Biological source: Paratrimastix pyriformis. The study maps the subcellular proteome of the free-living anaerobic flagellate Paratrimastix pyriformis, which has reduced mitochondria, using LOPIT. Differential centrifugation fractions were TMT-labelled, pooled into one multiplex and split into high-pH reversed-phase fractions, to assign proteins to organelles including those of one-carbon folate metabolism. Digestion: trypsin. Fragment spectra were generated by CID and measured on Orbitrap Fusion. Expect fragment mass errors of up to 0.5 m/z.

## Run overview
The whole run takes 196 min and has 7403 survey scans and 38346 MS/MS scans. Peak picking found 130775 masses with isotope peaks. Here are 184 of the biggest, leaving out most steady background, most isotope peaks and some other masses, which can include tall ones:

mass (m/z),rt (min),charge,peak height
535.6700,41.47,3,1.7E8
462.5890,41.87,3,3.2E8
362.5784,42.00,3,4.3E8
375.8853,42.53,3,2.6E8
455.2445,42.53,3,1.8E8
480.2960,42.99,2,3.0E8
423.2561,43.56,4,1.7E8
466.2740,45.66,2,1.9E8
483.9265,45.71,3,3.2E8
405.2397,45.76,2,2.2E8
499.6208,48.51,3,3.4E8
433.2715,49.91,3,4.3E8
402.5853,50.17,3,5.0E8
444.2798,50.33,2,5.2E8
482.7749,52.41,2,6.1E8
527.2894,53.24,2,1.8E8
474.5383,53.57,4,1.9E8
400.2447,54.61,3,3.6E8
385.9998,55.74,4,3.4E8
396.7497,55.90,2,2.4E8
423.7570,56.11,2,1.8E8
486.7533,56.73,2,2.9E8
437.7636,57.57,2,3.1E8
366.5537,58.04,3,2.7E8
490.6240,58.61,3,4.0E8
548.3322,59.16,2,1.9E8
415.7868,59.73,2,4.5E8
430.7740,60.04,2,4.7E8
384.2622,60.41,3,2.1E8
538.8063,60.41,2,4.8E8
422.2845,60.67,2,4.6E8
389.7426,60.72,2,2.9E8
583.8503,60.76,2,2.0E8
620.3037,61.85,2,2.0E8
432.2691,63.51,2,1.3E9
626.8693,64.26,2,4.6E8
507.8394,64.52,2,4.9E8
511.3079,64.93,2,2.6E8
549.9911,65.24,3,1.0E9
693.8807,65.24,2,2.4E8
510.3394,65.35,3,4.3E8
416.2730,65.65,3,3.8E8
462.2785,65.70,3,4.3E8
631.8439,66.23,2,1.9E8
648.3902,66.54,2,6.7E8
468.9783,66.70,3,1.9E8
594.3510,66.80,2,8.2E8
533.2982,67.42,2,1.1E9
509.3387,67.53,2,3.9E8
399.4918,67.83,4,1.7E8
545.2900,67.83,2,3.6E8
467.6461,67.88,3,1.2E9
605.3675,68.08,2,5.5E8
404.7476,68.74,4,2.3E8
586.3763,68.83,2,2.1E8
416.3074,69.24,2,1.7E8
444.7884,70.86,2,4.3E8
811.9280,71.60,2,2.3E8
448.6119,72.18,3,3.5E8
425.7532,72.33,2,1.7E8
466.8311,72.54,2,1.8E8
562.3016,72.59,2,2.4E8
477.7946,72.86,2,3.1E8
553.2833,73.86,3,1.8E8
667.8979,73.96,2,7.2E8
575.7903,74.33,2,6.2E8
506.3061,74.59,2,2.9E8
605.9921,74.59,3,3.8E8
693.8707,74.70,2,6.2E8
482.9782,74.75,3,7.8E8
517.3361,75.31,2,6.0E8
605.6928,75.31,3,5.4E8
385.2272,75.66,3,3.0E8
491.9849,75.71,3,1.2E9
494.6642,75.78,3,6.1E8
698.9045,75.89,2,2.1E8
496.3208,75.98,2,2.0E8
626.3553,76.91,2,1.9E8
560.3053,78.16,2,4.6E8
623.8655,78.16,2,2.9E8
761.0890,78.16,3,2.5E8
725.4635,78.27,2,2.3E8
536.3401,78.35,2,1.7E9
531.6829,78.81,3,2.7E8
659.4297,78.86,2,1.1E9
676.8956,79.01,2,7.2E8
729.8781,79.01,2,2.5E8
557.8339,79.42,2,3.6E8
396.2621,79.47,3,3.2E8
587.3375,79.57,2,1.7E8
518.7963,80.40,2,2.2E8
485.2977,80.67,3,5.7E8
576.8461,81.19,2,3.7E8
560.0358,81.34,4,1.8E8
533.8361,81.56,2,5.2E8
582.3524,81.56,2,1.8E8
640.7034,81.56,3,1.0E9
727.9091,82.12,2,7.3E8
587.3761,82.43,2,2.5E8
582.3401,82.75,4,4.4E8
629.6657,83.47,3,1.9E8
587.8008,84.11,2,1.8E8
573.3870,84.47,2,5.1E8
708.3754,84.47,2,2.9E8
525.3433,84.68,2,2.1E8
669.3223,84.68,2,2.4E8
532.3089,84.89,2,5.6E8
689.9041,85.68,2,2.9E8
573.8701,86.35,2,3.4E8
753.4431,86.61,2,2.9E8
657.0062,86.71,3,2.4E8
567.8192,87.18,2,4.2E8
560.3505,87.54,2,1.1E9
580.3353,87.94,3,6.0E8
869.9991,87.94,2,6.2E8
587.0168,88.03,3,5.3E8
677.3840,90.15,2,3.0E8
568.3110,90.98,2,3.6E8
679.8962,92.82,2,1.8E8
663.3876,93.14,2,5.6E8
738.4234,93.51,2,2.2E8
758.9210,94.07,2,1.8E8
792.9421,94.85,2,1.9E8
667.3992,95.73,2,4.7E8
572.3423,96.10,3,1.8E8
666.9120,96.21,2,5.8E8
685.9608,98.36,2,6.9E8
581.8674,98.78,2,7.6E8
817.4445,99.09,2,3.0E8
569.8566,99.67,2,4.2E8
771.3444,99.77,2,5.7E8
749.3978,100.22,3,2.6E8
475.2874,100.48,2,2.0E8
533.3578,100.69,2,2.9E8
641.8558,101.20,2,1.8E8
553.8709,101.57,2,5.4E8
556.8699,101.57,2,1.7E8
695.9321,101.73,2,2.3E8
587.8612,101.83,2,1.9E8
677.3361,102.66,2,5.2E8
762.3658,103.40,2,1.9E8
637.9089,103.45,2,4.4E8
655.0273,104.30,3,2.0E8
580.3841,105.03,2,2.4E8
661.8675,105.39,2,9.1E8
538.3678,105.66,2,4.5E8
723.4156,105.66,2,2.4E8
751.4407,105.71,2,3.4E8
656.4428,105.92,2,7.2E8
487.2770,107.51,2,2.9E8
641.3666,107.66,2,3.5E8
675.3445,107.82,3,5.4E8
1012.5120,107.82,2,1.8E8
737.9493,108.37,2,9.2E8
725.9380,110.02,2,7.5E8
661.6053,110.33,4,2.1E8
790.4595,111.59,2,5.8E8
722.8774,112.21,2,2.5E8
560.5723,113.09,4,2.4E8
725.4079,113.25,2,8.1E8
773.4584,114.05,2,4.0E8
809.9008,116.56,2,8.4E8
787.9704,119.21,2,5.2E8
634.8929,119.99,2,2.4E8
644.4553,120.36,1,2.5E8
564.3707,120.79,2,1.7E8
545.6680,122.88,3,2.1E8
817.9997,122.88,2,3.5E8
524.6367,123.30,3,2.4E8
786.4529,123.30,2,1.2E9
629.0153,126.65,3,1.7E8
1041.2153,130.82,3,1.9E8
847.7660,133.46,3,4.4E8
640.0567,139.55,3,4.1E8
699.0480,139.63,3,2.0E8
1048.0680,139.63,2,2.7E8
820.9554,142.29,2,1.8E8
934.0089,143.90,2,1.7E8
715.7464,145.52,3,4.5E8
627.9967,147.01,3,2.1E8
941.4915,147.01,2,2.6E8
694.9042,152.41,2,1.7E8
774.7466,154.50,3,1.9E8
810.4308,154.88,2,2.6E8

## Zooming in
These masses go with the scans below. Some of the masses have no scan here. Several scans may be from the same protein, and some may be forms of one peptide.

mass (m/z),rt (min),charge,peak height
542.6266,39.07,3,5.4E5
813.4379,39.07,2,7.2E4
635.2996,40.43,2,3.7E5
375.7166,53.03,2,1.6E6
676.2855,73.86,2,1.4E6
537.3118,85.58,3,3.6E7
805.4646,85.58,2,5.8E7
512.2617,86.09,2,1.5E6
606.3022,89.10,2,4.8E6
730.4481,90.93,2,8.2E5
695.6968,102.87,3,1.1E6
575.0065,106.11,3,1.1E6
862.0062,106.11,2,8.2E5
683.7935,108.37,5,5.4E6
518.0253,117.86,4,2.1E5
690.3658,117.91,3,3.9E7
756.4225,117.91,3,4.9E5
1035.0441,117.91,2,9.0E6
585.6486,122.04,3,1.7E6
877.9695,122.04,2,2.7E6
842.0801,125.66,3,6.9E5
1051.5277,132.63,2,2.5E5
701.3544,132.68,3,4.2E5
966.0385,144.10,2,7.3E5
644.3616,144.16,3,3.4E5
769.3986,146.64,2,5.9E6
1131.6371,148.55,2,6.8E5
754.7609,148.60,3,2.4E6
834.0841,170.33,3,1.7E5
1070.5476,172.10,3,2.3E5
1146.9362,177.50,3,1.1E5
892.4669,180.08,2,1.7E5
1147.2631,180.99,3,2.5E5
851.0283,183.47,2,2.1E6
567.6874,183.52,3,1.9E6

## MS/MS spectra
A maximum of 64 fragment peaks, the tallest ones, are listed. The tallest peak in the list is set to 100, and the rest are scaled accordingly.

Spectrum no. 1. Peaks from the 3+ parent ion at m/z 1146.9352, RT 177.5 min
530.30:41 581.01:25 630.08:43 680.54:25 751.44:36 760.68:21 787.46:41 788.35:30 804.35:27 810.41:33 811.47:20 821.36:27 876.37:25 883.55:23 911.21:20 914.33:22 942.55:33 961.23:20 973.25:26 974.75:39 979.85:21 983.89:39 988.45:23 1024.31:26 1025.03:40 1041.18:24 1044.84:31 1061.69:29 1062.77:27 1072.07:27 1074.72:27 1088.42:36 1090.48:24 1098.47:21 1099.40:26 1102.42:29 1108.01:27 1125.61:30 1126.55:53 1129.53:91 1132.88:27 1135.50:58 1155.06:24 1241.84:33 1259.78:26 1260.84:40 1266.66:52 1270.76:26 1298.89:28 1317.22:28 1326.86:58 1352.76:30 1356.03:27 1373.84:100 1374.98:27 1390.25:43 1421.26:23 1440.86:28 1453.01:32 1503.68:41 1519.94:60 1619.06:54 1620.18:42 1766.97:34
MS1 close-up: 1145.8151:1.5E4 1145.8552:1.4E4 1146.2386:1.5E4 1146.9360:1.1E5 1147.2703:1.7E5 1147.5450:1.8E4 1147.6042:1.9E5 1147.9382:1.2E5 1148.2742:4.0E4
Sequences that fit: {"[+229.1629]-LADNC[+57.0215]TGLQGFLVFNSVGGGTGSGLGSLLLER": 0.90}
Peaks accounted for: 530.30 -> y4; 760.68 -> b12 2+; 787.46 -> y7; 883.55 -> y8-NH3 or b14 2+; 911.21 -> y19 2+; 983.89 -> b16 2+; 1044.84 -> y10; 1074.72 -> b8; 1090.48 -> y22 2+ or b19 2+; 1241.84 -> b23 2+; 1259.78 -> y13 or b10; 1298.89 -> y14-H2O; 1326.86 -> b25 2+; 1373.84 -> y15; 1374.98 -> y15 isotope; 1519.94 -> b12; 1619.06 -> b13; 1620.18 -> b13 isotope

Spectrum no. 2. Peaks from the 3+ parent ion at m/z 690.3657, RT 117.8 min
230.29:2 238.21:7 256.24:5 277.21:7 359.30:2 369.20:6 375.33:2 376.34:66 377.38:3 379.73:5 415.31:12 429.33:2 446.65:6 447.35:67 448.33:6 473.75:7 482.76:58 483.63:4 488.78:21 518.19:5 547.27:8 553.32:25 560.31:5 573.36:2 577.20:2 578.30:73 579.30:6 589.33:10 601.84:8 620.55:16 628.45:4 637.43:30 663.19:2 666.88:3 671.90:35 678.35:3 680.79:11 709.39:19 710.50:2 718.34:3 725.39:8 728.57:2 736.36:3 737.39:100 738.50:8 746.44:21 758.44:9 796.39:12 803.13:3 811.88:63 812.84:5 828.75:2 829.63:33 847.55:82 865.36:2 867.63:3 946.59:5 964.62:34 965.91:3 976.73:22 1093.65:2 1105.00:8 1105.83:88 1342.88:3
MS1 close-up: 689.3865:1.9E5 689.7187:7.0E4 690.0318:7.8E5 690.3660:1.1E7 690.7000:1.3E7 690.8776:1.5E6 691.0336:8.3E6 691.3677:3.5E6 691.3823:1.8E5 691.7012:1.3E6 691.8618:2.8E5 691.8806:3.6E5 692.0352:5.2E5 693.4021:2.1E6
Sequences that fit: {"[+229.1629]-EITNAAFEPASMMAK[+229.1629]": 0.99}
Peaks accounted for: 376.34 -> y1; 377.38 -> y1 isotope; 415.31 -> b6 2+; 429.33 -> y2-H2O; 447.35 -> y2; 448.33 -> y2 isotope; 482.76 -> y7 2+; 488.78 -> b7 2+; 547.27 -> y8 2+; 553.32 -> b8 2+; 560.31 -> y3-H2O; 573.36 -> b3; 578.30 -> y3; 579.30 -> y3 isotope; 601.84 -> b9 2+; 628.45 -> b10-H2O 2+; 637.43 -> b10 2+; 671.90 -> b11-H2O 2+; 680.79 -> b11 2+; 709.39 -> y4; 710.50 -> y4 isotope; 737.39 -> b12-H2O 2+; 746.44 -> b12 2+; 758.44 -> b5; 796.39 -> y5; 811.88 -> b13 2+; 829.63 -> b6; 847.55 -> b14 2+; 867.63 -> y6; 946.59 -> y7-H2O; 964.62 -> y7; 976.73 -> b7; 1093.65 -> y8; 1105.83 -> b8

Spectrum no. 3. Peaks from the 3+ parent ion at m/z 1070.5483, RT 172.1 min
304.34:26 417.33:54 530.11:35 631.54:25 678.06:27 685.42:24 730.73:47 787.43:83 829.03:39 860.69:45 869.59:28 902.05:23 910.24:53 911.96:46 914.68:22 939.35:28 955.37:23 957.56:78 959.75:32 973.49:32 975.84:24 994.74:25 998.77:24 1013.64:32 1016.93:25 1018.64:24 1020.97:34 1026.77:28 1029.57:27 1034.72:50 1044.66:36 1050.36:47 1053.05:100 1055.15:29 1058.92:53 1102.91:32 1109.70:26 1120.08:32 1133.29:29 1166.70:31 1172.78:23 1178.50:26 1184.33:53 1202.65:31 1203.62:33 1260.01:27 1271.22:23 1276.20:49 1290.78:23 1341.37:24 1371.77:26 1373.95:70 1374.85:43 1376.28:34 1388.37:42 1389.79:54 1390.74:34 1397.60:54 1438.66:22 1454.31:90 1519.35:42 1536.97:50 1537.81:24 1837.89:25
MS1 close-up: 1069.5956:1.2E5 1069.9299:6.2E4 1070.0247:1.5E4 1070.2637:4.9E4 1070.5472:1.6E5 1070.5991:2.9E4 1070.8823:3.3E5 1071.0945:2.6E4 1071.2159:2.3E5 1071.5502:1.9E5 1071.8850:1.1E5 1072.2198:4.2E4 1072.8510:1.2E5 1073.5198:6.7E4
Compared with scan 1, this peptide measures about 229.16 Da lighter. Recurring here: scan 1's y4, y7, y10 and y15. Shifted by that mass, divided by the ion's charge: that scan's b12 to 1290.78, b13 to 1389.79, b16 2+ to 869.59.
Sequences that fit: {"LADNC[+57.0215]TGLQGFLVFNSVGGGTGSGLGSLLLER": 0.90}
Peaks accounted for: 304.34 -> y2; 417.33 -> y3; 530.11 -> y4; 730.73 -> y6; 787.43 -> y7; 860.69 -> b16-H2O 2+; 869.59 -> b16 2+; 902.05 -> y19-H2O 2+; 910.24 -> b17-H2O 2+; 955.37 -> b9-H2O; 957.56 -> y9; 973.49 -> b9; 975.84 -> b19 2+; 1016.93 -> y21 2+; 1026.77 -> y10-H2O; 1044.66 -> y10; 1055.15 -> b21 2+; 1202.65 -> y12; 1260.01 -> y13 or y26-NH3 2+; 1290.78 -> b12; 1371.77 -> b13-H2O; 1373.95 -> y15; 1374.85 -> y15 isotope; 1388.37 -> b29-H2O 2+; 1389.79 -> b13; 1390.74 -> b13 isotope; 1397.60 -> b29 2+; 1536.97 -> b14; 1537.81 -> b14 isotope

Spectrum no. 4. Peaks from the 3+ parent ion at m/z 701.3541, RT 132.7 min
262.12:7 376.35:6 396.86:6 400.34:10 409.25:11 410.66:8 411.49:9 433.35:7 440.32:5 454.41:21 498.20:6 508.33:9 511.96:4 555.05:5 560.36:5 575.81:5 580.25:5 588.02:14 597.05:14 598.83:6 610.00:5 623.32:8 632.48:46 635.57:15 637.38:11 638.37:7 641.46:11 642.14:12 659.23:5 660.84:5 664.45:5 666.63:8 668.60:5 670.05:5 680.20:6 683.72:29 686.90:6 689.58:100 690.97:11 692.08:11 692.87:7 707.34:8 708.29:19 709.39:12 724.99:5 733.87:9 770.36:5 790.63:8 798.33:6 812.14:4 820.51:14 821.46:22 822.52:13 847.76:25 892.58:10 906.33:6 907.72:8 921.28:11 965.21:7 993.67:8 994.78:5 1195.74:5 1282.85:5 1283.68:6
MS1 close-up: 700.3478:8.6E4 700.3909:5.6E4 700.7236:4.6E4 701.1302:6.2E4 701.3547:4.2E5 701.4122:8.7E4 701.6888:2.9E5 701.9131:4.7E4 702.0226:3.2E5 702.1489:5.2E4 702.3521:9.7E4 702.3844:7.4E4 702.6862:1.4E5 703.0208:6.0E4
Sequences that fit: {"[+229.1629]-AVC[+57.0215]M[+15.9949]ISN[+0.9840]STAIAEVFSR": 0.95}
Peaks accounted for: 262.12 -> y2; 400.34 -> b2; 409.25 -> y3; 411.49 -> y7 2+; 454.41 -> b6 2+; 508.33 -> y4; 560.36 -> b3; 597.05 -> b9-H2O 2+; 632.48 -> b10-H2O 2+; 637.38 -> y5; 641.46 -> b10 2+; 642.14 -> y12 2+; 707.34 -> b4; 708.29 -> y6; 820.51 -> b5; 821.46 -> y7; 822.52 -> y7 isotope; 847.76 -> b14 2+; 892.58 -> y8 or y16-H2O 2+; 921.28 -> b15 2+; 993.67 -> y9; 994.78 -> y9 isotope; 1195.74 -> y11

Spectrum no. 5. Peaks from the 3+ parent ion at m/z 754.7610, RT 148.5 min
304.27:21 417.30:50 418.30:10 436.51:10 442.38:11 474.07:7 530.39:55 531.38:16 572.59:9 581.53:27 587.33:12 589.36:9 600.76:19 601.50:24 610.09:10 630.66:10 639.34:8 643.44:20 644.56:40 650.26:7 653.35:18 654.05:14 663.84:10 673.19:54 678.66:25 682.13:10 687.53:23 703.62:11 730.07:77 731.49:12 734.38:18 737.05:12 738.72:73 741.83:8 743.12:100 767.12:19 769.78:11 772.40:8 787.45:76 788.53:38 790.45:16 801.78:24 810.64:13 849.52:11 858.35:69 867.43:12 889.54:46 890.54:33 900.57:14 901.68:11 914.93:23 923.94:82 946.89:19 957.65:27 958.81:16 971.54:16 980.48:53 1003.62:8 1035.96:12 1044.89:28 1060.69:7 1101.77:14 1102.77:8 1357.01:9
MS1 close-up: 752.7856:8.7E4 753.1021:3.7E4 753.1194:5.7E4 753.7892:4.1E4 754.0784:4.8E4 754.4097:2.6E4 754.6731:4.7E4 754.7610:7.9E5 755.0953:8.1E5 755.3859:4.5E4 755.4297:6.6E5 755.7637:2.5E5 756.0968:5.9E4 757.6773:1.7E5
Against scan 3, the neutral mass is about 947.36 Da lighter. Recurring here: that scan's y2, y3, y4, y7 and y9. Moved by the same mass, divided by the ion's charge: scan 3's b13 to 442.38 (b2 here), b14 to 589.36 (b3 here), b21 2+ to 581.53 (b10 2+ here), b29 2+ to 923.94 (b18 2+ here).
Sequences that fit: {"[+229.1629]-LVFNSVGGGTGSGLGSLLLER": 0.99}
Peaks accounted for: 304.27 -> y2; 417.30 -> y3; 418.30 -> y3 isotope; 442.38 -> b2; 474.07 -> b7 2+; 530.39 -> y4; 531.38 -> y4 isotope; 572.59 -> b10-H2O 2+; 581.53 -> b10 2+; 589.36 -> b3; 610.09 -> b11 2+; 630.66 -> y13 2+; 643.44 -> y5; 644.56 -> b12-H2O 2+; 653.35 -> b12 2+; 673.19 -> b13-H2O 2+; 682.13 -> b13 2+; 687.53 -> y15 2+; 703.62 -> b4; 737.05 -> y16 2+; 738.72 -> b14 2+; 767.12 -> b15 2+; 787.45 -> y7; 788.53 -> y7 isotope; 790.45 -> b5; 810.64 -> b16 2+; 889.54 -> b6; 890.54 -> b6 isotope; 900.57 -> y8; 923.94 -> b18 2+; 957.65 -> y9; 958.81 -> y9 isotope; 980.48 -> b19 2+; 1003.62 -> b8; 1044.89 -> b20 2+; 1060.69 -> b9; 1101.77 -> y11; 1102.77 -> y11 isotope

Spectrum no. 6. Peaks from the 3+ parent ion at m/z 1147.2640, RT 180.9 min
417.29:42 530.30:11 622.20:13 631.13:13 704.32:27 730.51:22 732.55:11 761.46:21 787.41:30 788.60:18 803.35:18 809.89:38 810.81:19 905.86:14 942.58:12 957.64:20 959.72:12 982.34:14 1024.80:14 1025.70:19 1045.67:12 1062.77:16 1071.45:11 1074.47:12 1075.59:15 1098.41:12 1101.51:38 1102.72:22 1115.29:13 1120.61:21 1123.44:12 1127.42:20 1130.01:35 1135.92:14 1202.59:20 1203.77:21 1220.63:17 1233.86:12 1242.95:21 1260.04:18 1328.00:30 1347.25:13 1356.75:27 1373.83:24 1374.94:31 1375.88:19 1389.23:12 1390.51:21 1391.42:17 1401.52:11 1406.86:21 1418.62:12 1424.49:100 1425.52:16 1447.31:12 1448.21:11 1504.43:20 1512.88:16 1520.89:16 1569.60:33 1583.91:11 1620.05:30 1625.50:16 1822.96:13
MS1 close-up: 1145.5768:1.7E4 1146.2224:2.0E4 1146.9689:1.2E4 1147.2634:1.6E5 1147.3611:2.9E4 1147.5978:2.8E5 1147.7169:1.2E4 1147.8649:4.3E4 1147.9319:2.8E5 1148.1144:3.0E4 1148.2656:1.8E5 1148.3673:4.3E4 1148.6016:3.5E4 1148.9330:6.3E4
Sequences that fit: {"[+229.1629]-LADNC[+57.0215]TGLQ[+0.9840]GFLVFNSVGGGTGSGLGSLLLER": 0.25, "[+229.1629]-LADNC[+57.0215]TGLQGFLVFN[+0.9840]SVGGGTGSGLGSLLLER": 0.05, "[+229.1629]-LADN[+0.9840]C[+57.0215]TGLQGFLVFNSVGGGTGSGLGSLLLER": 0.05}
Same sequence; the site is what is uncertain.
Peaks accounted for (best match): 417.29 -> y3; 530.30 -> y4; 730.51 -> y6; 787.41 -> y7; 788.60 -> y7 isotope; 803.35 -> b5; 957.64 -> y9; 1062.77 -> b18 2+; 1074.47 -> b8; 1101.51 -> y11; 1202.59 -> y12; 1203.77 -> b9; 1356.75 -> y15-NH3; 1373.83 -> y15; 1520.89 -> b12; 1620.05 -> b13

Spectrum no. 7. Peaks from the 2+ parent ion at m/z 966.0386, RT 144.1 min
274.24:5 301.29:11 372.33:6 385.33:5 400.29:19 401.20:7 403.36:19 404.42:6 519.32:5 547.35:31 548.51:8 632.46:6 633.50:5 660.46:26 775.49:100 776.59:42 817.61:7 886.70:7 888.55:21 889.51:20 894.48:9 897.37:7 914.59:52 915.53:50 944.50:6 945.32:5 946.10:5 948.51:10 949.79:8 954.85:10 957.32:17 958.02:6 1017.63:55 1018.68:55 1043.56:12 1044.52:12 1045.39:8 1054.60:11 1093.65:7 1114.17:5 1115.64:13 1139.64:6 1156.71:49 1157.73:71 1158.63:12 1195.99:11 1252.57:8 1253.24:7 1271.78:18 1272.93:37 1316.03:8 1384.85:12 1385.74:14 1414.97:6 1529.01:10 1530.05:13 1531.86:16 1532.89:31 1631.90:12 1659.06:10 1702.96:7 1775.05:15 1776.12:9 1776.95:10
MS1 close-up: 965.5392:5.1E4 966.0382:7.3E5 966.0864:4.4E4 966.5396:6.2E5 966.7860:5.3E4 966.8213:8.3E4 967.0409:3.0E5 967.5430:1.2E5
Sequences that fit: {"[+229.1629]-AVFLDLEPTVVDEVR": 0.99}
Peaks accounted for: 274.24 -> y2; 301.29 -> b1; 372.33 -> a2; 385.33 -> y3-H2O; 400.29 -> b2; 401.20 -> b2 isotope; 403.36 -> y3; 404.42 -> y3 isotope; 519.32 -> a3; 547.35 -> b3; 548.51 -> b3 isotope; 632.46 -> a4; 660.46 -> b4; 775.49 -> b5; 776.59 -> b5 isotope; 817.61 -> y7; 888.55 -> b6; 897.37 -> y8-NH3; 914.59 -> y8; 957.32 -> p-H2O 2+; 1017.63 -> b7; 1043.56 -> y9; 1139.64 -> y10-NH3; 1156.71 -> y10; 1271.78 -> y11; 1384.85 -> y12; 1529.01 -> b12; 1531.86 -> y13

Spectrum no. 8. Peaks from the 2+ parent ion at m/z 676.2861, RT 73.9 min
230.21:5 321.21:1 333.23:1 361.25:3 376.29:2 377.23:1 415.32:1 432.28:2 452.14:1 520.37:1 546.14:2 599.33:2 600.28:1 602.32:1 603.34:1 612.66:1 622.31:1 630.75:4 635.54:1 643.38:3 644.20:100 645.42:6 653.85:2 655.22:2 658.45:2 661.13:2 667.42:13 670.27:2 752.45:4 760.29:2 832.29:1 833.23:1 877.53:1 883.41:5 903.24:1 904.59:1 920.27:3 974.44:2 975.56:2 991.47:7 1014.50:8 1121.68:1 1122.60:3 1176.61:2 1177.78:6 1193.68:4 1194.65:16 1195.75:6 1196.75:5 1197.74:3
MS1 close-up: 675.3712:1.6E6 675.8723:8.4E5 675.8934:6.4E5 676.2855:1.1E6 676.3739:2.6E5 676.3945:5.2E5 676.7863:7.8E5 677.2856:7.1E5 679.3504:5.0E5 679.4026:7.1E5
Sequences that fit: {"[+229.1629]-MAC[+57.0215]C[+57.0215]MMYR": 0.99}
Peaks accounted for: 361.25 -> b1; 667.42 -> p-H2O 2+; 752.45 -> b4; 883.41 -> b5; 920.27 -> y6; 991.47 -> y7; 1014.50 -> b6

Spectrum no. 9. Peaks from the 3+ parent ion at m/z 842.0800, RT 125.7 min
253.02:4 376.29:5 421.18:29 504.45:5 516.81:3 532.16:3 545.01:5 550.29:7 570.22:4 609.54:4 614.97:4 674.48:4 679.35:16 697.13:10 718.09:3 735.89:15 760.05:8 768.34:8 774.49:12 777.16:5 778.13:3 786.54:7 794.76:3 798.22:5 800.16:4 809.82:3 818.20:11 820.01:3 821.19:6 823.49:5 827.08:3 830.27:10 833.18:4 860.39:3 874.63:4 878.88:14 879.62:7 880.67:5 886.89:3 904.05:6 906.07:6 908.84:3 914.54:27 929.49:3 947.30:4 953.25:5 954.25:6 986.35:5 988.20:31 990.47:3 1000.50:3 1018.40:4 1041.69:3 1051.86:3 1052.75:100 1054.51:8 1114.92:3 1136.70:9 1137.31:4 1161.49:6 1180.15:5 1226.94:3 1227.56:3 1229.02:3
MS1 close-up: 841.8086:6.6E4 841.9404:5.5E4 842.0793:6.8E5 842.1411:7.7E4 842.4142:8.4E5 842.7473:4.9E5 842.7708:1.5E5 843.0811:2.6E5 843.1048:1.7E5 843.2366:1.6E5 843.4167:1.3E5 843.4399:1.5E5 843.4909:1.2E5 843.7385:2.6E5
Sequences that fit: {"[+229.1629]-AYHEQLSVAEITNAAFEPASM[+15.9949]": 0.99}
Peaks accounted for: 253.02 -> y2; 421.18 -> y4; 550.29 -> y5; 679.35 -> b10 2+ or y6-H2O; 697.13 -> y6; 735.89 -> b11 2+; 768.34 -> y7; 786.54 -> b12 2+; 878.88 -> b14 2+; 914.54 -> b15 2+; 988.20 -> b16 2+; 1052.75 -> b17 2+; 1054.51 -> y10; 1136.70 -> b19 2+; 1180.15 -> b20 2+

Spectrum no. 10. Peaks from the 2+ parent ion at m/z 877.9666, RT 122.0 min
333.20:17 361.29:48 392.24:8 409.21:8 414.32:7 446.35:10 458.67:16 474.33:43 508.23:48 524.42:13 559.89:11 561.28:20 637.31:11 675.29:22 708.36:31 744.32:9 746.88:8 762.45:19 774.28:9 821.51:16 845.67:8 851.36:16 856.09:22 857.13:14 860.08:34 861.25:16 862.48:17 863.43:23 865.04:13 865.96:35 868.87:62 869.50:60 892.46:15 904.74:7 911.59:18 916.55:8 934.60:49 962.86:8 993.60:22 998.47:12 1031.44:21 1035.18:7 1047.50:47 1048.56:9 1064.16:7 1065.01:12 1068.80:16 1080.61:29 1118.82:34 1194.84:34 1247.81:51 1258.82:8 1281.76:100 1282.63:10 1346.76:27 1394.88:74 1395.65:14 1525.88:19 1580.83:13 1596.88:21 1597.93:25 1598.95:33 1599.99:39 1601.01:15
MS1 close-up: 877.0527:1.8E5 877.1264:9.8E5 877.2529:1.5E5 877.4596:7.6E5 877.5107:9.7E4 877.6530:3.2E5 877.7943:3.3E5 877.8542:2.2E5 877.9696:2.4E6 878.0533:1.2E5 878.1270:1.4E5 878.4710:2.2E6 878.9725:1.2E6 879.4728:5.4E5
Compared with scan 4, the neutral mass is about 347.12 Da lighter. Shared peaks include scan 4's y3, y4, y5, y6, y7 and y9.
Sequences that fit: {"[+229.1629]-MISNSTAIAEVFSR": 0.99}
Peaks accounted for: 333.20 -> a1; 361.29 -> b1; 392.24 -> y3-NH3; 409.21 -> y3; 446.35 -> a2; 474.33 -> b2; 508.23 -> y4; 561.28 -> b3; 637.31 -> y5; 675.29 -> b4; 708.36 -> y6; 744.32 -> b5-H2O; 762.45 -> b5; 821.51 -> y7; 845.67 -> b6-H2O; 863.43 -> b6; 868.87 -> p-H2O 2+; 892.46 -> y8; 916.55 -> b7-H2O; 934.60 -> b7; 993.60 -> y9; 1047.50 -> b8; 1048.56 -> b8 isotope; 1080.61 -> y10; 1118.82 -> b9; 1194.84 -> y11; 1247.81 -> b10; 1281.76 -> y12; 1282.63 -> y12 isotope; 1346.76 -> b11; 1394.88 -> y13; 1580.83 -> b13

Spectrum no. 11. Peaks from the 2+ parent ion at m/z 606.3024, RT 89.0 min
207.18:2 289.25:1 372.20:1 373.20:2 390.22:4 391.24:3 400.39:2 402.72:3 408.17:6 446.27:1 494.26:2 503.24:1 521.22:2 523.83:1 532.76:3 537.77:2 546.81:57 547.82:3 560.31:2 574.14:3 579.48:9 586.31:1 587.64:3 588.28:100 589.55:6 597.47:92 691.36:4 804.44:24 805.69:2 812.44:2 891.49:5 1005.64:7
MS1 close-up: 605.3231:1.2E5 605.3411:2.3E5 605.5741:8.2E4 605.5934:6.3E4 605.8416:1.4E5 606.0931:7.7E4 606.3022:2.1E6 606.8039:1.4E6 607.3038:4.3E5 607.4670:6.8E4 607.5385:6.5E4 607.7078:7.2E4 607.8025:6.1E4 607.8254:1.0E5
Sequences that fit: {"[+229.1629]-AVC[+57.0215]MISNST": 0.99}
Peaks accounted for: 207.18 -> y2; 390.22 -> y4-H2O; 400.39 -> b2; 408.17 -> y4; 503.24 -> y5-H2O; 521.22 -> y5; 560.31 -> b3; 597.47 -> p-H2O 2+; 691.36 -> b4; 804.44 -> b5; 891.49 -> b6; 1005.64 -> b7

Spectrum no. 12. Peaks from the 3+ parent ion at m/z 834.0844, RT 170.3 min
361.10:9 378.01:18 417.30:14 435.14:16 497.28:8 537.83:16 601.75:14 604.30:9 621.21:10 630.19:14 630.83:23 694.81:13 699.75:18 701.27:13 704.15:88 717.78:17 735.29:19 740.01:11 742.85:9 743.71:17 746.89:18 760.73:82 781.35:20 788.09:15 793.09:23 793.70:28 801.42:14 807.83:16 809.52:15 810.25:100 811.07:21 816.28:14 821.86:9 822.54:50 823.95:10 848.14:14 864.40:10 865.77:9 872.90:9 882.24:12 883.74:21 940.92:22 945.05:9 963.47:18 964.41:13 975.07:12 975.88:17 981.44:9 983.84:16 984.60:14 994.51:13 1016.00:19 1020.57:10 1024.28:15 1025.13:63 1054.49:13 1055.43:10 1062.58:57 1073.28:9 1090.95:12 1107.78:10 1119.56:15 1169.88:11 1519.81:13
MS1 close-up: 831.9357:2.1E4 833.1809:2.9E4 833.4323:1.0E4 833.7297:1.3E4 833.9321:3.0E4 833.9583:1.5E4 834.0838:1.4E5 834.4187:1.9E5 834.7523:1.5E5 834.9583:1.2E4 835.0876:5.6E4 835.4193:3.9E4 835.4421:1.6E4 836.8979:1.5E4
Against scan 1, the neutral mass is about 938.55 Da lighter. The peaks in common include scan 1's b12, b12 2+ and b16 2+. Shifted by that mass: that scan's y15 to 435.14 (y6 here).
Sequences that fit: {"[+229.1629]-LADNC[+57.0215]TGLQGFLVFNSVGGGTGS": 0.90}
Peaks accounted for: 378.01 -> y5; 435.14 -> y6; 621.21 -> y8; 704.15 -> b11 2+; 735.29 -> y9; 760.73 -> b12 2+; 810.25 -> b13 2+; 864.40 -> y10-H2O; 882.24 -> y10; 883.74 -> b14 2+; 940.92 -> b15 2+; 975.07 -> b16-H2O 2+; 981.44 -> y11; 983.84 -> b16 2+; 1169.88 -> b21 2+; 1519.81 -> b12

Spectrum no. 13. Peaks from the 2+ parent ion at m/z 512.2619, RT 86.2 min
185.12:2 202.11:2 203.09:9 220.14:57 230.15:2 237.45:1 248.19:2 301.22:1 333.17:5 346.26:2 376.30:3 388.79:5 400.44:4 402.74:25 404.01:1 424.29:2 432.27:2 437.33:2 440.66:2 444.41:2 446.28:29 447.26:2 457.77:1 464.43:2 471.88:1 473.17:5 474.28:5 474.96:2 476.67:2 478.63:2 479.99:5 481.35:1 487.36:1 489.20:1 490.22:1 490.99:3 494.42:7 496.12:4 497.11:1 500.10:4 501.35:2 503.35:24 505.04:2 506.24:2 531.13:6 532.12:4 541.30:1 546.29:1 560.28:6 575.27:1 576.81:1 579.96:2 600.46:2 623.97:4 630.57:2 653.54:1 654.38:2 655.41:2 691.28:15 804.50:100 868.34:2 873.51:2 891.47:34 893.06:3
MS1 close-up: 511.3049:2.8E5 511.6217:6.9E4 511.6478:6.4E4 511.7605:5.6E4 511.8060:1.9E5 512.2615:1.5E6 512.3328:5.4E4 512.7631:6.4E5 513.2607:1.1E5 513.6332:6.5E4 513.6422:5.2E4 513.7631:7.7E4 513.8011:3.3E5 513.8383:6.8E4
Relative to scan 11, the neutral mass is about 188.08 Da lighter. Shared peaks include scan 11's b2, b3, b4, b5 and b6. Shifted by that mass: that scan's y4 to 220.14 (y2 here), y5 to 333.17 (y3 here).
Sequences that fit: {"[+229.1629]-AVC[+57.0215]MISN": 0.99}
Peaks accounted for: 202.11 -> y2-H2O; 203.09 -> y2-NH3; 220.14 -> y2; 333.17 -> y3; 400.44 -> b2; 446.28 -> y4-H2O; 447.26 -> y4-H2O isotope; 503.35 -> p-H2O 2+; 560.28 -> b3; 691.28 -> b4; 804.50 -> b5; 891.47 -> b6

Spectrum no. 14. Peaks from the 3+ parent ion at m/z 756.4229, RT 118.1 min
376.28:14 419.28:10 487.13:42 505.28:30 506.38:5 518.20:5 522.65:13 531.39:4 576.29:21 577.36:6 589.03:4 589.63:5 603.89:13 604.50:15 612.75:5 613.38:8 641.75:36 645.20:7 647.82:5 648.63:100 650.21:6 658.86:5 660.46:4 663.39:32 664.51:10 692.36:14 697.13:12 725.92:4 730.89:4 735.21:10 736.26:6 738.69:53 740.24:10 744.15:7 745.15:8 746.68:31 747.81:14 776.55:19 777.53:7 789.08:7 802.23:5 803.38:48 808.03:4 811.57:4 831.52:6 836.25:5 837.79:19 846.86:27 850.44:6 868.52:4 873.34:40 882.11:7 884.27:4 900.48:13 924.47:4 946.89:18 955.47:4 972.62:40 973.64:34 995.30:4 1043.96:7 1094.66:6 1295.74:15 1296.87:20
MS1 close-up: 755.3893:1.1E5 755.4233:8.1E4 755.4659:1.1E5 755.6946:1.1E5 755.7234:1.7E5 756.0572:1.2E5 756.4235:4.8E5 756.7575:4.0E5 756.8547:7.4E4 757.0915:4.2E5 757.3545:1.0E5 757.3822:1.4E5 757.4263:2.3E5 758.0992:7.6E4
Sequences that fit: {"[+229.1629]-IHFM[+15.9949]LSSYAPVISAEK[+229.1629]": 0.99}
Peaks accounted for: 376.28 -> y1; 505.28 -> y2; 506.38 -> y2 isotope; 522.65 -> y8 2+; 531.39 -> b7 2+; 576.29 -> y3; 577.36 -> y3 isotope; 603.89 -> y9 2+ or b8-H2O 2+; 612.75 -> b8 2+; 648.63 -> b9 2+; 663.39 -> y4; 664.51 -> y4 isotope; 697.13 -> b10 2+; 746.68 -> b11 2+; 776.55 -> y5; 777.53 -> y5 isotope; 803.38 -> b12 2+; 846.86 -> b13 2+; 882.11 -> b14 2+; 946.89 -> b15 2+; 972.62 -> y7; 1295.74 -> b9

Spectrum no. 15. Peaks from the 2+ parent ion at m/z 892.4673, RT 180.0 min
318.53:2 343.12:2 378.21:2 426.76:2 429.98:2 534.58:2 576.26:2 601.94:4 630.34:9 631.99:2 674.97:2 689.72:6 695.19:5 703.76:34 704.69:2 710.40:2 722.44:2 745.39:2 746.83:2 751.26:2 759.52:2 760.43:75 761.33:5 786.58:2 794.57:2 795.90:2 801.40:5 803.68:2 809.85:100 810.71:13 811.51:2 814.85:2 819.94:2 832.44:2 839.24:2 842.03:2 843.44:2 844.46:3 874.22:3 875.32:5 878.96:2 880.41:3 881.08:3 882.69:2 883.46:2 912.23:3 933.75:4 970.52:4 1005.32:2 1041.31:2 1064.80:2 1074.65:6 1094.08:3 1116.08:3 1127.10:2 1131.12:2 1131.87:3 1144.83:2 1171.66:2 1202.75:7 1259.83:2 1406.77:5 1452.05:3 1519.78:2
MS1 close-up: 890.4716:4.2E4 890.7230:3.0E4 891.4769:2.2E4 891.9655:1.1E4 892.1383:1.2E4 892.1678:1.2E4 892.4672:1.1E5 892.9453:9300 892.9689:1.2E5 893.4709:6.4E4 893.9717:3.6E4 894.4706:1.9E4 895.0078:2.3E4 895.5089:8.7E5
Sequences that fit: {"[+229.1629]-LADNC[+57.0215]TGLQGFLVF": 0.90}
Peaks accounted for: 630.34 -> b10 2+; 710.40 -> y6; 880.41 -> y8; 1074.65 -> b8; 1202.75 -> b9; 1259.83 -> b10; 1406.77 -> b11

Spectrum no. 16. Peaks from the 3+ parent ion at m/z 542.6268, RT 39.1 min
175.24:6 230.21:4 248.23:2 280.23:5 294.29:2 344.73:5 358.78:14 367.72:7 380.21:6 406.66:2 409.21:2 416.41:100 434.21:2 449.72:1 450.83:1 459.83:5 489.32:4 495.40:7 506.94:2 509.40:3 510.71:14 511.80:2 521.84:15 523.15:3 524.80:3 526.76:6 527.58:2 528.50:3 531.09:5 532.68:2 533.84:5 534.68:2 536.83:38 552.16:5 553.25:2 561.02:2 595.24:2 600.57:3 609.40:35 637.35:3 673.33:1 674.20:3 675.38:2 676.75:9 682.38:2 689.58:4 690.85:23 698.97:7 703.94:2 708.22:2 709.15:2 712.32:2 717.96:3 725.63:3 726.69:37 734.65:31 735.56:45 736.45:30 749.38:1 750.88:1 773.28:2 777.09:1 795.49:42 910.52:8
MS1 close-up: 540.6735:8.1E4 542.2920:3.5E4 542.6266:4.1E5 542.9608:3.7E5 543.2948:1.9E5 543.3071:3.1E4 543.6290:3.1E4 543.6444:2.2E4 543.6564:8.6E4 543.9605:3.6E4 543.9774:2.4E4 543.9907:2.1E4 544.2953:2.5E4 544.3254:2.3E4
Sequences that fit: {"[+229.1629]-K[+229.1629]EDSANNYAR": 0.99}
Peaks accounted for: 175.24 -> y1; 358.78 -> b2 2+; 416.41 -> b3 2+; 495.40 -> b5 2+; 536.83 -> p-H2O 3+; 609.40 -> b7 2+; 637.35 -> y5; 690.85 -> b8 2+; 726.69 -> b9 2+; 795.49 -> y7; 910.52 -> y8

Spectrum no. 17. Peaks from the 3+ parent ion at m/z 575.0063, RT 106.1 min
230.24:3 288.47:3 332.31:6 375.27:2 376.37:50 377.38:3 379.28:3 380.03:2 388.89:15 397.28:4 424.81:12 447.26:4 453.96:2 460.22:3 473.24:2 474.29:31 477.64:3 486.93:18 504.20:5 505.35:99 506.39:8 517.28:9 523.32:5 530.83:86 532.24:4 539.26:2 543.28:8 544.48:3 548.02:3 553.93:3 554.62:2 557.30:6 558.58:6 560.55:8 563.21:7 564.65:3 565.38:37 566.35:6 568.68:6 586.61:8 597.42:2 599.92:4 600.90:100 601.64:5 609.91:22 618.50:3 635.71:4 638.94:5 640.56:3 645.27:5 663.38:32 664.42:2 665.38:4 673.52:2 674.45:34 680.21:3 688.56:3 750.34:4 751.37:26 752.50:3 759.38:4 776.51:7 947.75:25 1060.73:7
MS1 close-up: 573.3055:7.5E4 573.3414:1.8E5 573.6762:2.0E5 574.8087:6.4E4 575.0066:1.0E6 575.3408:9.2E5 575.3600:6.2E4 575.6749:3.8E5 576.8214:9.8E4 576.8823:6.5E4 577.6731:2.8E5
Relative to scan 14, the neutral mass is about 544.25 Da lighter. Shared peaks include that scan's y1, y2, y4 and y5. Moved by the same mass, divided by the ion's charge: scan 14's b9 to 751.37 (b5 here), b10 2+ to 424.81 (b6 2+ here), b11 2+ to 474.29 (b7 2+ here), b12 2+ to 530.83 (b8 2+ here), b14 2+ to 609.91 (b10 2+ here).
Sequences that fit: {"[+229.1629]-LSSYAPVISAEK[+229.1629]": 0.99}
Peaks accounted for: 376.37 -> y1; 377.38 -> y1 isotope; 388.89 -> y5 2+; 424.81 -> b6 2+; 474.29 -> b7 2+; 486.93 -> y7 2+; 505.35 -> y2; 506.39 -> y2 isotope; 517.28 -> b3; 530.83 -> b8 2+; 565.38 -> b9-H2O 2+; 600.90 -> b10-H2O 2+; 609.91 -> b10 2+; 663.38 -> y4; 664.42 -> y4 isotope; 674.45 -> b11 2+; 751.37 -> b5; 752.50 -> b5 isotope; 776.51 -> y5; 947.75 -> b7; 1060.73 -> b8

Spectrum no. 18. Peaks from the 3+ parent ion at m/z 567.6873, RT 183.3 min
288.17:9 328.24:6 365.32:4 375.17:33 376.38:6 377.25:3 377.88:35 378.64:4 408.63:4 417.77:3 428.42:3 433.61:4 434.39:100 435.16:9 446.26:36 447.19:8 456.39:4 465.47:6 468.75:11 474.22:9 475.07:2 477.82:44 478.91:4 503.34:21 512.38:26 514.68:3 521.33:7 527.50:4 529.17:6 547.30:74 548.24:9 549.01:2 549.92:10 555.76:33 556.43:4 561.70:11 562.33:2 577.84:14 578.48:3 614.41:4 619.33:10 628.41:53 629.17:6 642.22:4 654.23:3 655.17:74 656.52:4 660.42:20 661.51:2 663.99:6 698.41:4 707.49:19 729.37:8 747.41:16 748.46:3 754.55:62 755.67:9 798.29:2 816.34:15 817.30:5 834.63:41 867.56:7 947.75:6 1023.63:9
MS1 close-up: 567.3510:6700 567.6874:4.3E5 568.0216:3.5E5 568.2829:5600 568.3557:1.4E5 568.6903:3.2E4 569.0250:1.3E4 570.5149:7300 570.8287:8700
Sequences that fit: {"[+229.1629]-LIAQVISSLTASLR": 0.99}
Peaks accounted for: 288.17 -> y2; 375.17 -> y3; 377.88 -> b5 2+; 417.77 -> y8 2+; 434.39 -> b6 2+; 446.26 -> y4; 447.19 -> y4 isotope; 456.39 -> b2; 468.75 -> b7-H2O 2+; 474.22 -> y9 2+; 477.82 -> b7 2+; 512.38 -> b8-H2O 2+; 521.33 -> b8 2+; 527.50 -> b3; 547.30 -> y5; 548.24 -> y5 isotope; 561.70 -> p-H2O 3+; 577.84 -> b9 2+; 619.33 -> b10-H2O 2+; 628.41 -> b10 2+; 655.17 -> b11-H2O 2+; 660.42 -> y6; 661.51 -> y6 isotope; 663.99 -> b11 2+; 698.41 -> b12-H2O 2+; 707.49 -> b12 2+; 729.37 -> y7-H2O; 747.41 -> y7; 748.46 -> y7 isotope; 754.55 -> b5; 755.67 -> b5 isotope; 834.63 -> y8; 867.56 -> b6; 1023.63 -> b8-H2O

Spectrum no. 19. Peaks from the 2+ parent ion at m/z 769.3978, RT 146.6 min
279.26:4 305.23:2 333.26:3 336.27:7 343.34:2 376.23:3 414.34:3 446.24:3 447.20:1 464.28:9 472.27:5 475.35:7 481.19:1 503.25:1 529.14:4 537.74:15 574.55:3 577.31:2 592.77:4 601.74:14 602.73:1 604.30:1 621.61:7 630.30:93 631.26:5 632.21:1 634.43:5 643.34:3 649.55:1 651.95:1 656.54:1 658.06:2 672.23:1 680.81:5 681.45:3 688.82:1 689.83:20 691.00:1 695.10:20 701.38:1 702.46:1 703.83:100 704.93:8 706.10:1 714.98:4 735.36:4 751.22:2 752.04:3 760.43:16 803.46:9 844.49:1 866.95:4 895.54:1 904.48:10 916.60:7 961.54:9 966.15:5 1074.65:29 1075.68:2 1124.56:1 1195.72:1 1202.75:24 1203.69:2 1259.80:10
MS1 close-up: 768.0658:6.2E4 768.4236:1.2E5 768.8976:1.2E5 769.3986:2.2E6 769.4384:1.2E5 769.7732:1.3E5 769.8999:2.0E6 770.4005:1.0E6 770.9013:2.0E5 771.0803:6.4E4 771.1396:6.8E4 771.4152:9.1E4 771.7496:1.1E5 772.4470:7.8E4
Relative to scan 15, this peptide measures about 246.14 Da lighter. Shared peaks include that scan's b8, b9 and b10. Moved by the same mass: that scan's y6 to 464.28 (y4 here), y8 to 634.43 (y6 here).
Sequences that fit: {"[+229.1629]-LADNC[+57.0215]TGLQGFL": 0.99}
Peaks accounted for: 279.26 -> y2; 336.27 -> y3; 343.34 -> b1; 414.34 -> b2; 446.24 -> y4-H2O; 464.28 -> y4; 577.31 -> y5; 634.43 -> y6; 643.34 -> b4; 735.36 -> y7; 760.43 -> p-H2O 2+; 803.46 -> b5; 904.48 -> b6; 961.54 -> b7; 1074.65 -> b8; 1075.68 -> b8 isotope; 1202.75 -> b9; 1203.69 -> b9 isotope; 1259.80 -> b10

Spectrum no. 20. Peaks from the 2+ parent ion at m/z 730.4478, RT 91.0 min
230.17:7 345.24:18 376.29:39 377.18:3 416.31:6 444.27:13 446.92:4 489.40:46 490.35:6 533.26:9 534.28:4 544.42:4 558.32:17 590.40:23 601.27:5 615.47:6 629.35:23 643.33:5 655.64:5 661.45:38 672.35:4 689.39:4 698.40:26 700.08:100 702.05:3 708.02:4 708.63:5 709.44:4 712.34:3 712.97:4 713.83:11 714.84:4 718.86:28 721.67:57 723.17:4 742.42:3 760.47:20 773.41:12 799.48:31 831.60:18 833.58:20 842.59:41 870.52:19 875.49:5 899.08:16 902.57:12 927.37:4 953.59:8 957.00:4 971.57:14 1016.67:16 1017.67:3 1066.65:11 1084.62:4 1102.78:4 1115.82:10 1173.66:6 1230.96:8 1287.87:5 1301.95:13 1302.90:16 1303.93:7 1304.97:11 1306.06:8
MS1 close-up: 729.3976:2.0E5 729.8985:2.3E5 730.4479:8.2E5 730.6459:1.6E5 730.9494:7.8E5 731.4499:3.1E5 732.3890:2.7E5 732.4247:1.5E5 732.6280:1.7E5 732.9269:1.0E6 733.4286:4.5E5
Sequences that fit: {"[+229.1629]-DVNAAVATIK[+229.1629]": 0.99}
Peaks accounted for: 345.24 -> b1; 376.29 -> y1; 377.18 -> y1 isotope; 444.27 -> b2; 489.40 -> y2; 490.35 -> y2 isotope; 558.32 -> b3; 590.40 -> y3; 601.27 -> a4; 629.35 -> b4; 661.45 -> y4; 672.35 -> a5; 721.67 -> p-H2O 2+; 742.42 -> y5-H2O; 760.47 -> y5; 799.48 -> b6; 831.60 -> y6; 870.52 -> b7; 902.57 -> y7; 953.59 -> b8-H2O; 971.57 -> b8; 1016.67 -> y8; 1017.67 -> y8 isotope; 1066.65 -> b9-H2O; 1084.62 -> b9; 1115.82 -> y9

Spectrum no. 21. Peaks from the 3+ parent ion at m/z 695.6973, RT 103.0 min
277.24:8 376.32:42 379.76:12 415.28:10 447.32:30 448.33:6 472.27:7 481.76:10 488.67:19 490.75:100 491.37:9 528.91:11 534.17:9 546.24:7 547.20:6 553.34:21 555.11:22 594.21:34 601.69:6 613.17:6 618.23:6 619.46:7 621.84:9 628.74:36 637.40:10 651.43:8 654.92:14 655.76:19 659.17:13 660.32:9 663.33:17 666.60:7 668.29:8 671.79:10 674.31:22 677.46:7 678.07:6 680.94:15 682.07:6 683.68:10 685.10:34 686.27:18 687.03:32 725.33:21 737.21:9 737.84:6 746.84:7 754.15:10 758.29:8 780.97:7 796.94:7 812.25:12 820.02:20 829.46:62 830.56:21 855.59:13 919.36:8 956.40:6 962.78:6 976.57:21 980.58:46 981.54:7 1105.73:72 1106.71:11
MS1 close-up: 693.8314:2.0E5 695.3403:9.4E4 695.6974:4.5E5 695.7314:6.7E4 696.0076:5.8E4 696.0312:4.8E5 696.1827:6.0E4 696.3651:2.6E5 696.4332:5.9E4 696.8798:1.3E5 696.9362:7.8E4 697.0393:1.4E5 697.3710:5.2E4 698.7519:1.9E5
Relative to scan 2, this peptide measures about 15.99 Da heavier. The peaks in common include that scan's b7, b7 2+, b8, b8 2+, b10 2+, b11 2+, y1 and y2. Moved by the same mass, divided by the ion's charge: scan 2's b13 2+ to 820.02, y3 to 594.21, y4 to 725.33, y5 to 812.25, y7 to 980.58.
Sequences that fit: {"[+229.1629]-EITNAAFEPASMM[+15.9949]AK[+229.1629]": 0.85, "[+229.1629]-EITNAAFEPASM[+15.9949]MAK[+229.1629]": 0.10}
Same sequence; the site is what is uncertain.
Peaks accounted for (best match): 376.32 -> y1; 447.32 -> y2; 448.33 -> y2 isotope; 472.27 -> b2; 488.67 -> b7 2+; 490.75 -> y7 2+; 546.24 -> y8-H2O 2+; 553.34 -> b8 2+; 594.21 -> y3; 628.74 -> y9 2+; 637.40 -> b10 2+; 680.94 -> b11 2+; 725.33 -> y4; 758.29 -> b5; 812.25 -> y5; 820.02 -> b13 2+; 829.46 -> b6; 830.56 -> b6 isotope; 976.57 -> b7; 980.58 -> y7; 981.54 -> y7 isotope; 1105.73 -> b8; 1106.71 -> b8 isotope

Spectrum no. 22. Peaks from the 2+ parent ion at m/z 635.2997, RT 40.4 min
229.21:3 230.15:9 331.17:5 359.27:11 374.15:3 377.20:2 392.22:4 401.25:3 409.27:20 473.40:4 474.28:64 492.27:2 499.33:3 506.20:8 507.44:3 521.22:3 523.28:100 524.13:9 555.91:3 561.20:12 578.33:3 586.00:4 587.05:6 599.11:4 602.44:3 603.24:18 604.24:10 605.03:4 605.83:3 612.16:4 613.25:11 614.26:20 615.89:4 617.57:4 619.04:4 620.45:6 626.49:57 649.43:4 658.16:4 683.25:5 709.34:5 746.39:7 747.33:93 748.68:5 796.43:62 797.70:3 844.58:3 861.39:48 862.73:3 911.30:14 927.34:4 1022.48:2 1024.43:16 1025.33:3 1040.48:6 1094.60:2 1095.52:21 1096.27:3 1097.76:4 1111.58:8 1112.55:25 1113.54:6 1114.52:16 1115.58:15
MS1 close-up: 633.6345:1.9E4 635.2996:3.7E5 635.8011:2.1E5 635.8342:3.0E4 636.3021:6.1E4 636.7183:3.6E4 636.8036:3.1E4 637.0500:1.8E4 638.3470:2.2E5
Sequences that fit: {"[+229.1629]-EDSAN[+0.9840]NYAR": 0.70, "[+229.1629]-EDSANN[+0.9840]YAR": 0.25}
Same sequence; the site is what is uncertain.
Peaks accounted for (best match): 229.21 -> y2-NH3; 331.17 -> a1; 359.27 -> b1; 392.22 -> y3-NH3; 409.27 -> y3; 474.28 -> b2; 506.20 -> y4-NH3; 523.28 -> y4; 524.13 -> y4 isotope; 561.20 -> b3; 614.26 -> b4-H2O; 626.49 -> p-H2O 2+; 709.34 -> y6; 747.33 -> b5; 796.43 -> y7; 861.39 -> b6; 911.30 -> y8; 1024.43 -> b7; 1025.33 -> b7 isotope; 1095.52 -> b8

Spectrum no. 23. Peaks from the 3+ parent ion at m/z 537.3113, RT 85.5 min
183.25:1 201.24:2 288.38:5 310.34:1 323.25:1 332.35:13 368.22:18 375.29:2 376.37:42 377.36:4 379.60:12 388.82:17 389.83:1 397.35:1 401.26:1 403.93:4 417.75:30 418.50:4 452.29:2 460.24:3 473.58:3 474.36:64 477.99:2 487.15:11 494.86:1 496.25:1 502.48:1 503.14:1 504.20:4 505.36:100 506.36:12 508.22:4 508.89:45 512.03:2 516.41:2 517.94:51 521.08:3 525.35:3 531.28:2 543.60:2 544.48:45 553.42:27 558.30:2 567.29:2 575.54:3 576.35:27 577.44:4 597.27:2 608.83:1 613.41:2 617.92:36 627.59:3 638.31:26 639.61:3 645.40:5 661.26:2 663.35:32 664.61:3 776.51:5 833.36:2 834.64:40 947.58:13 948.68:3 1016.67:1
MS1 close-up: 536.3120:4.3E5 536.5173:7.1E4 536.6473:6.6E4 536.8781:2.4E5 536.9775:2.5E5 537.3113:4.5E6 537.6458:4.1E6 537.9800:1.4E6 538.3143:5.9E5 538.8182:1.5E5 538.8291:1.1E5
Relative to scan 17, this peptide measures about 113.09 Da lighter. The peaks in common include that scan's y1, y2, y4, y5, y5 2+ and y7 2+. Moved by the same mass, divided by the ion's charge: scan 17's b5 to 638.31 (b4 here), b6 2+ to 368.22 (b5 2+ here), b7 to 834.64 (b6 here), b7 2+ to 417.75 (b6 2+ here), b8 to 947.58 (b7 here).
Sequences that fit: {"[+229.1629]-SSYAPVISAEK[+229.1629]": 0.99}
Peaks accounted for: 332.35 -> y4 2+; 368.22 -> b5 2+; 376.37 -> y1; 377.36 -> y1 isotope; 388.82 -> y5 2+; 417.75 -> b6 2+; 474.36 -> b7 2+; 487.15 -> y7 2+; 505.36 -> y2; 506.36 -> y2 isotope; 508.89 -> b8-H2O 2+; 517.94 -> b8 2+; 544.48 -> b9-H2O 2+; 553.42 -> b9 2+; 567.29 -> b3; 576.35 -> y3; 577.44 -> y3 isotope; 617.92 -> b10 2+; 638.31 -> b4; 645.40 -> y4-H2O; 663.35 -> y4; 776.51 -> y5; 834.64 -> b6; 947.58 -> b7; 948.68 -> b7 isotope

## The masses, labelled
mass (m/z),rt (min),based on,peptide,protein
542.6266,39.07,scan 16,[+229.1629]-K[+229.1629]EDSANNYAR,Tubulin alpha chain (A0ABQ8UMB2)
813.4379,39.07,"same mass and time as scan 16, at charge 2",[+229.1629]-K[+229.1629]EDSANNYAR,Tubulin alpha chain (A0ABQ8UMB2)
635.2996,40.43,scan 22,[+229.1629]-EDSAN[+0.9840]NYAR (site uncertain),Tubulin alpha chain (A0ABQ8UMB2)
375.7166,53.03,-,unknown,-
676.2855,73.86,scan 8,[+229.1629]-MAC[+57.0215]C[+57.0215]MMYR,Tubulin alpha chain (A0ABQ8UMB2)
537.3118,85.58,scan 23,[+229.1629]-SSYAPVISAEK[+229.1629],Tubulin alpha chain (A0ABQ8UMB2)
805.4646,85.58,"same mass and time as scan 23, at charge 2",[+229.1629]-SSYAPVISAEK[+229.1629],Tubulin alpha chain (A0ABQ8UMB2)
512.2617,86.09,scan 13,[+229.1629]-AVC[+57.0215]MISN,Tubulin alpha chain (A0ABQ8UMB2)
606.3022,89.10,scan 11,[+229.1629]-AVC[+57.0215]MISNST,Tubulin alpha chain (A0ABQ8UMB2)
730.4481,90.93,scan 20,[+229.1629]-DVNAAVATIK[+229.1629],Tubulin alpha chain (A0ABQ8UMB2)
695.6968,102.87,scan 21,[+229.1629]-EITNAAFEPASMM[+15.9949]AK[+229.1629] (site uncertain),Tubulin alpha chain (A0ABQ8UMB2)
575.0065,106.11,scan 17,[+229.1629]-LSSYAPVISAEK[+229.1629],Tubulin alpha chain (A0ABQ8UMB2)
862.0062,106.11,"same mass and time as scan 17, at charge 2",[+229.1629]-LSSYAPVISAEK[+229.1629],Tubulin alpha chain (A0ABQ8UMB2)
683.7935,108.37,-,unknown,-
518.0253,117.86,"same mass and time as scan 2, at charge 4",[+229.1629]-EITNAAFEPASMMAK[+229.1629],Tubulin alpha chain (A0ABQ8UMB2)
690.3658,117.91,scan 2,[+229.1629]-EITNAAFEPASMMAK[+229.1629],Tubulin alpha chain (A0ABQ8UMB2)
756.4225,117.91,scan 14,[+229.1629]-IHFM[+15.9949]LSSYAPVISAEK[+229.1629],Tubulin alpha chain (A0ABQ8UMB2)
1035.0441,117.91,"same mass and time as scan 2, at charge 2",[+229.1629]-EITNAAFEPASMMAK[+229.1629],Tubulin alpha chain (A0ABQ8UMB2)
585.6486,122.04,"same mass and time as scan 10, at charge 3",[+229.1629]-MISNSTAIAEVFSR,Tubulin alpha chain (A0ABQ8UMB2)
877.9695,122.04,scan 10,[+229.1629]-MISNSTAIAEVFSR,Tubulin alpha chain (A0ABQ8UMB2)
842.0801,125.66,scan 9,[+229.1629]-AYHEQLSVAEITNAAFEPASM[+15.9949],Tubulin alpha chain (A0ABQ8UMB2)
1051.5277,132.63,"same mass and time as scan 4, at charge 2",[+229.1629]-AVC[+57.0215]M[+15.9949]ISN[+0.9840]STAIAEVFSR,Tubulin alpha chain (A0ABQ8UMB2)
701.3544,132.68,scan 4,[+229.1629]-AVC[+57.0215]M[+15.9949]ISN[+0.9840]STAIAEVFSR,Tubulin alpha chain (A0ABQ8UMB2)
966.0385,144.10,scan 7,[+229.1629]-AVFLDLEPTVVDEVR,Tubulin alpha chain (A0ABQ8UMB2)
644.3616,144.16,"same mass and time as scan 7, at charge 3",[+229.1629]-AVFLDLEPTVVDEVR,Tubulin alpha chain (A0ABQ8UMB2)
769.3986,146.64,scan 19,[+229.1629]-LADNC[+57.0215]TGLQGFL,Tubulin alpha chain (A0ABQ8UMB2)
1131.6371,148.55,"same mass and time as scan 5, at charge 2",[+229.1629]-LVFNSVGGGTGSGLGSLLLER,Tubulin alpha chain (A0ABQ8UMB2)
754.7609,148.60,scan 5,[+229.1629]-LVFNSVGGGTGSGLGSLLLER,Tubulin alpha chain (A0ABQ8UMB2)
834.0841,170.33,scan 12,[+229.1629]-LADNC[+57.0215]TGLQGFLVFNSVGGGTGS,Tubulin alpha chain (A0ABQ8UMB2)
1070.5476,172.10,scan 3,LADNC[+57.0215]TGLQGFLVFNSVGGGTGSGLGSLLLER,Tubulin alpha chain (A0ABQ8UMB2)
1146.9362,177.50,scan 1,[+229.1629]-LADNC[+57.0215]TGLQGFLVFNSVGGGTGSGLGSLLLER,Tubulin alpha chain (A0ABQ8UMB2)
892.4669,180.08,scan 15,[+229.1629]-LADNC[+57.0215]TGLQGFLVF,Tubulin alpha chain (A0ABQ8UMB2)
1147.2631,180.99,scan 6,[+229.1629]-LADNC[+57.0215]TGLQ[+0.9840]GFLVFNSVGGGTGSGLGSLLLER (only a guess),"Tubulin alpha chain (A0ABQ8UMB2), if the peptide is right"
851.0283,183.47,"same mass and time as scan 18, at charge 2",[+229.1629]-LIAQVISSLTASLR,Tubulin alpha chain (A0ABQ8UMB2)
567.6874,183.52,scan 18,[+229.1629]-LIAQVISSLTASLR,Tubulin alpha chain (A0ABQ8UMB2)

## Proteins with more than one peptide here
- Scans 1, 2, 3, 4, 5, 7, 8, 9, 10, 11, 12, 13, 14, 15, 16, 17, 18, 19, 20, 21, 22 and 23: 20 peptides of Tubulin alpha chain (PAPYR_3322, A0ABQ8UMB2). These scans cover residues 65-79, 96-105, 125-156, 230-243, 265-304, 313-320, 327-336 and 374-390 of its 458 residues. Scan 6 may belong here too.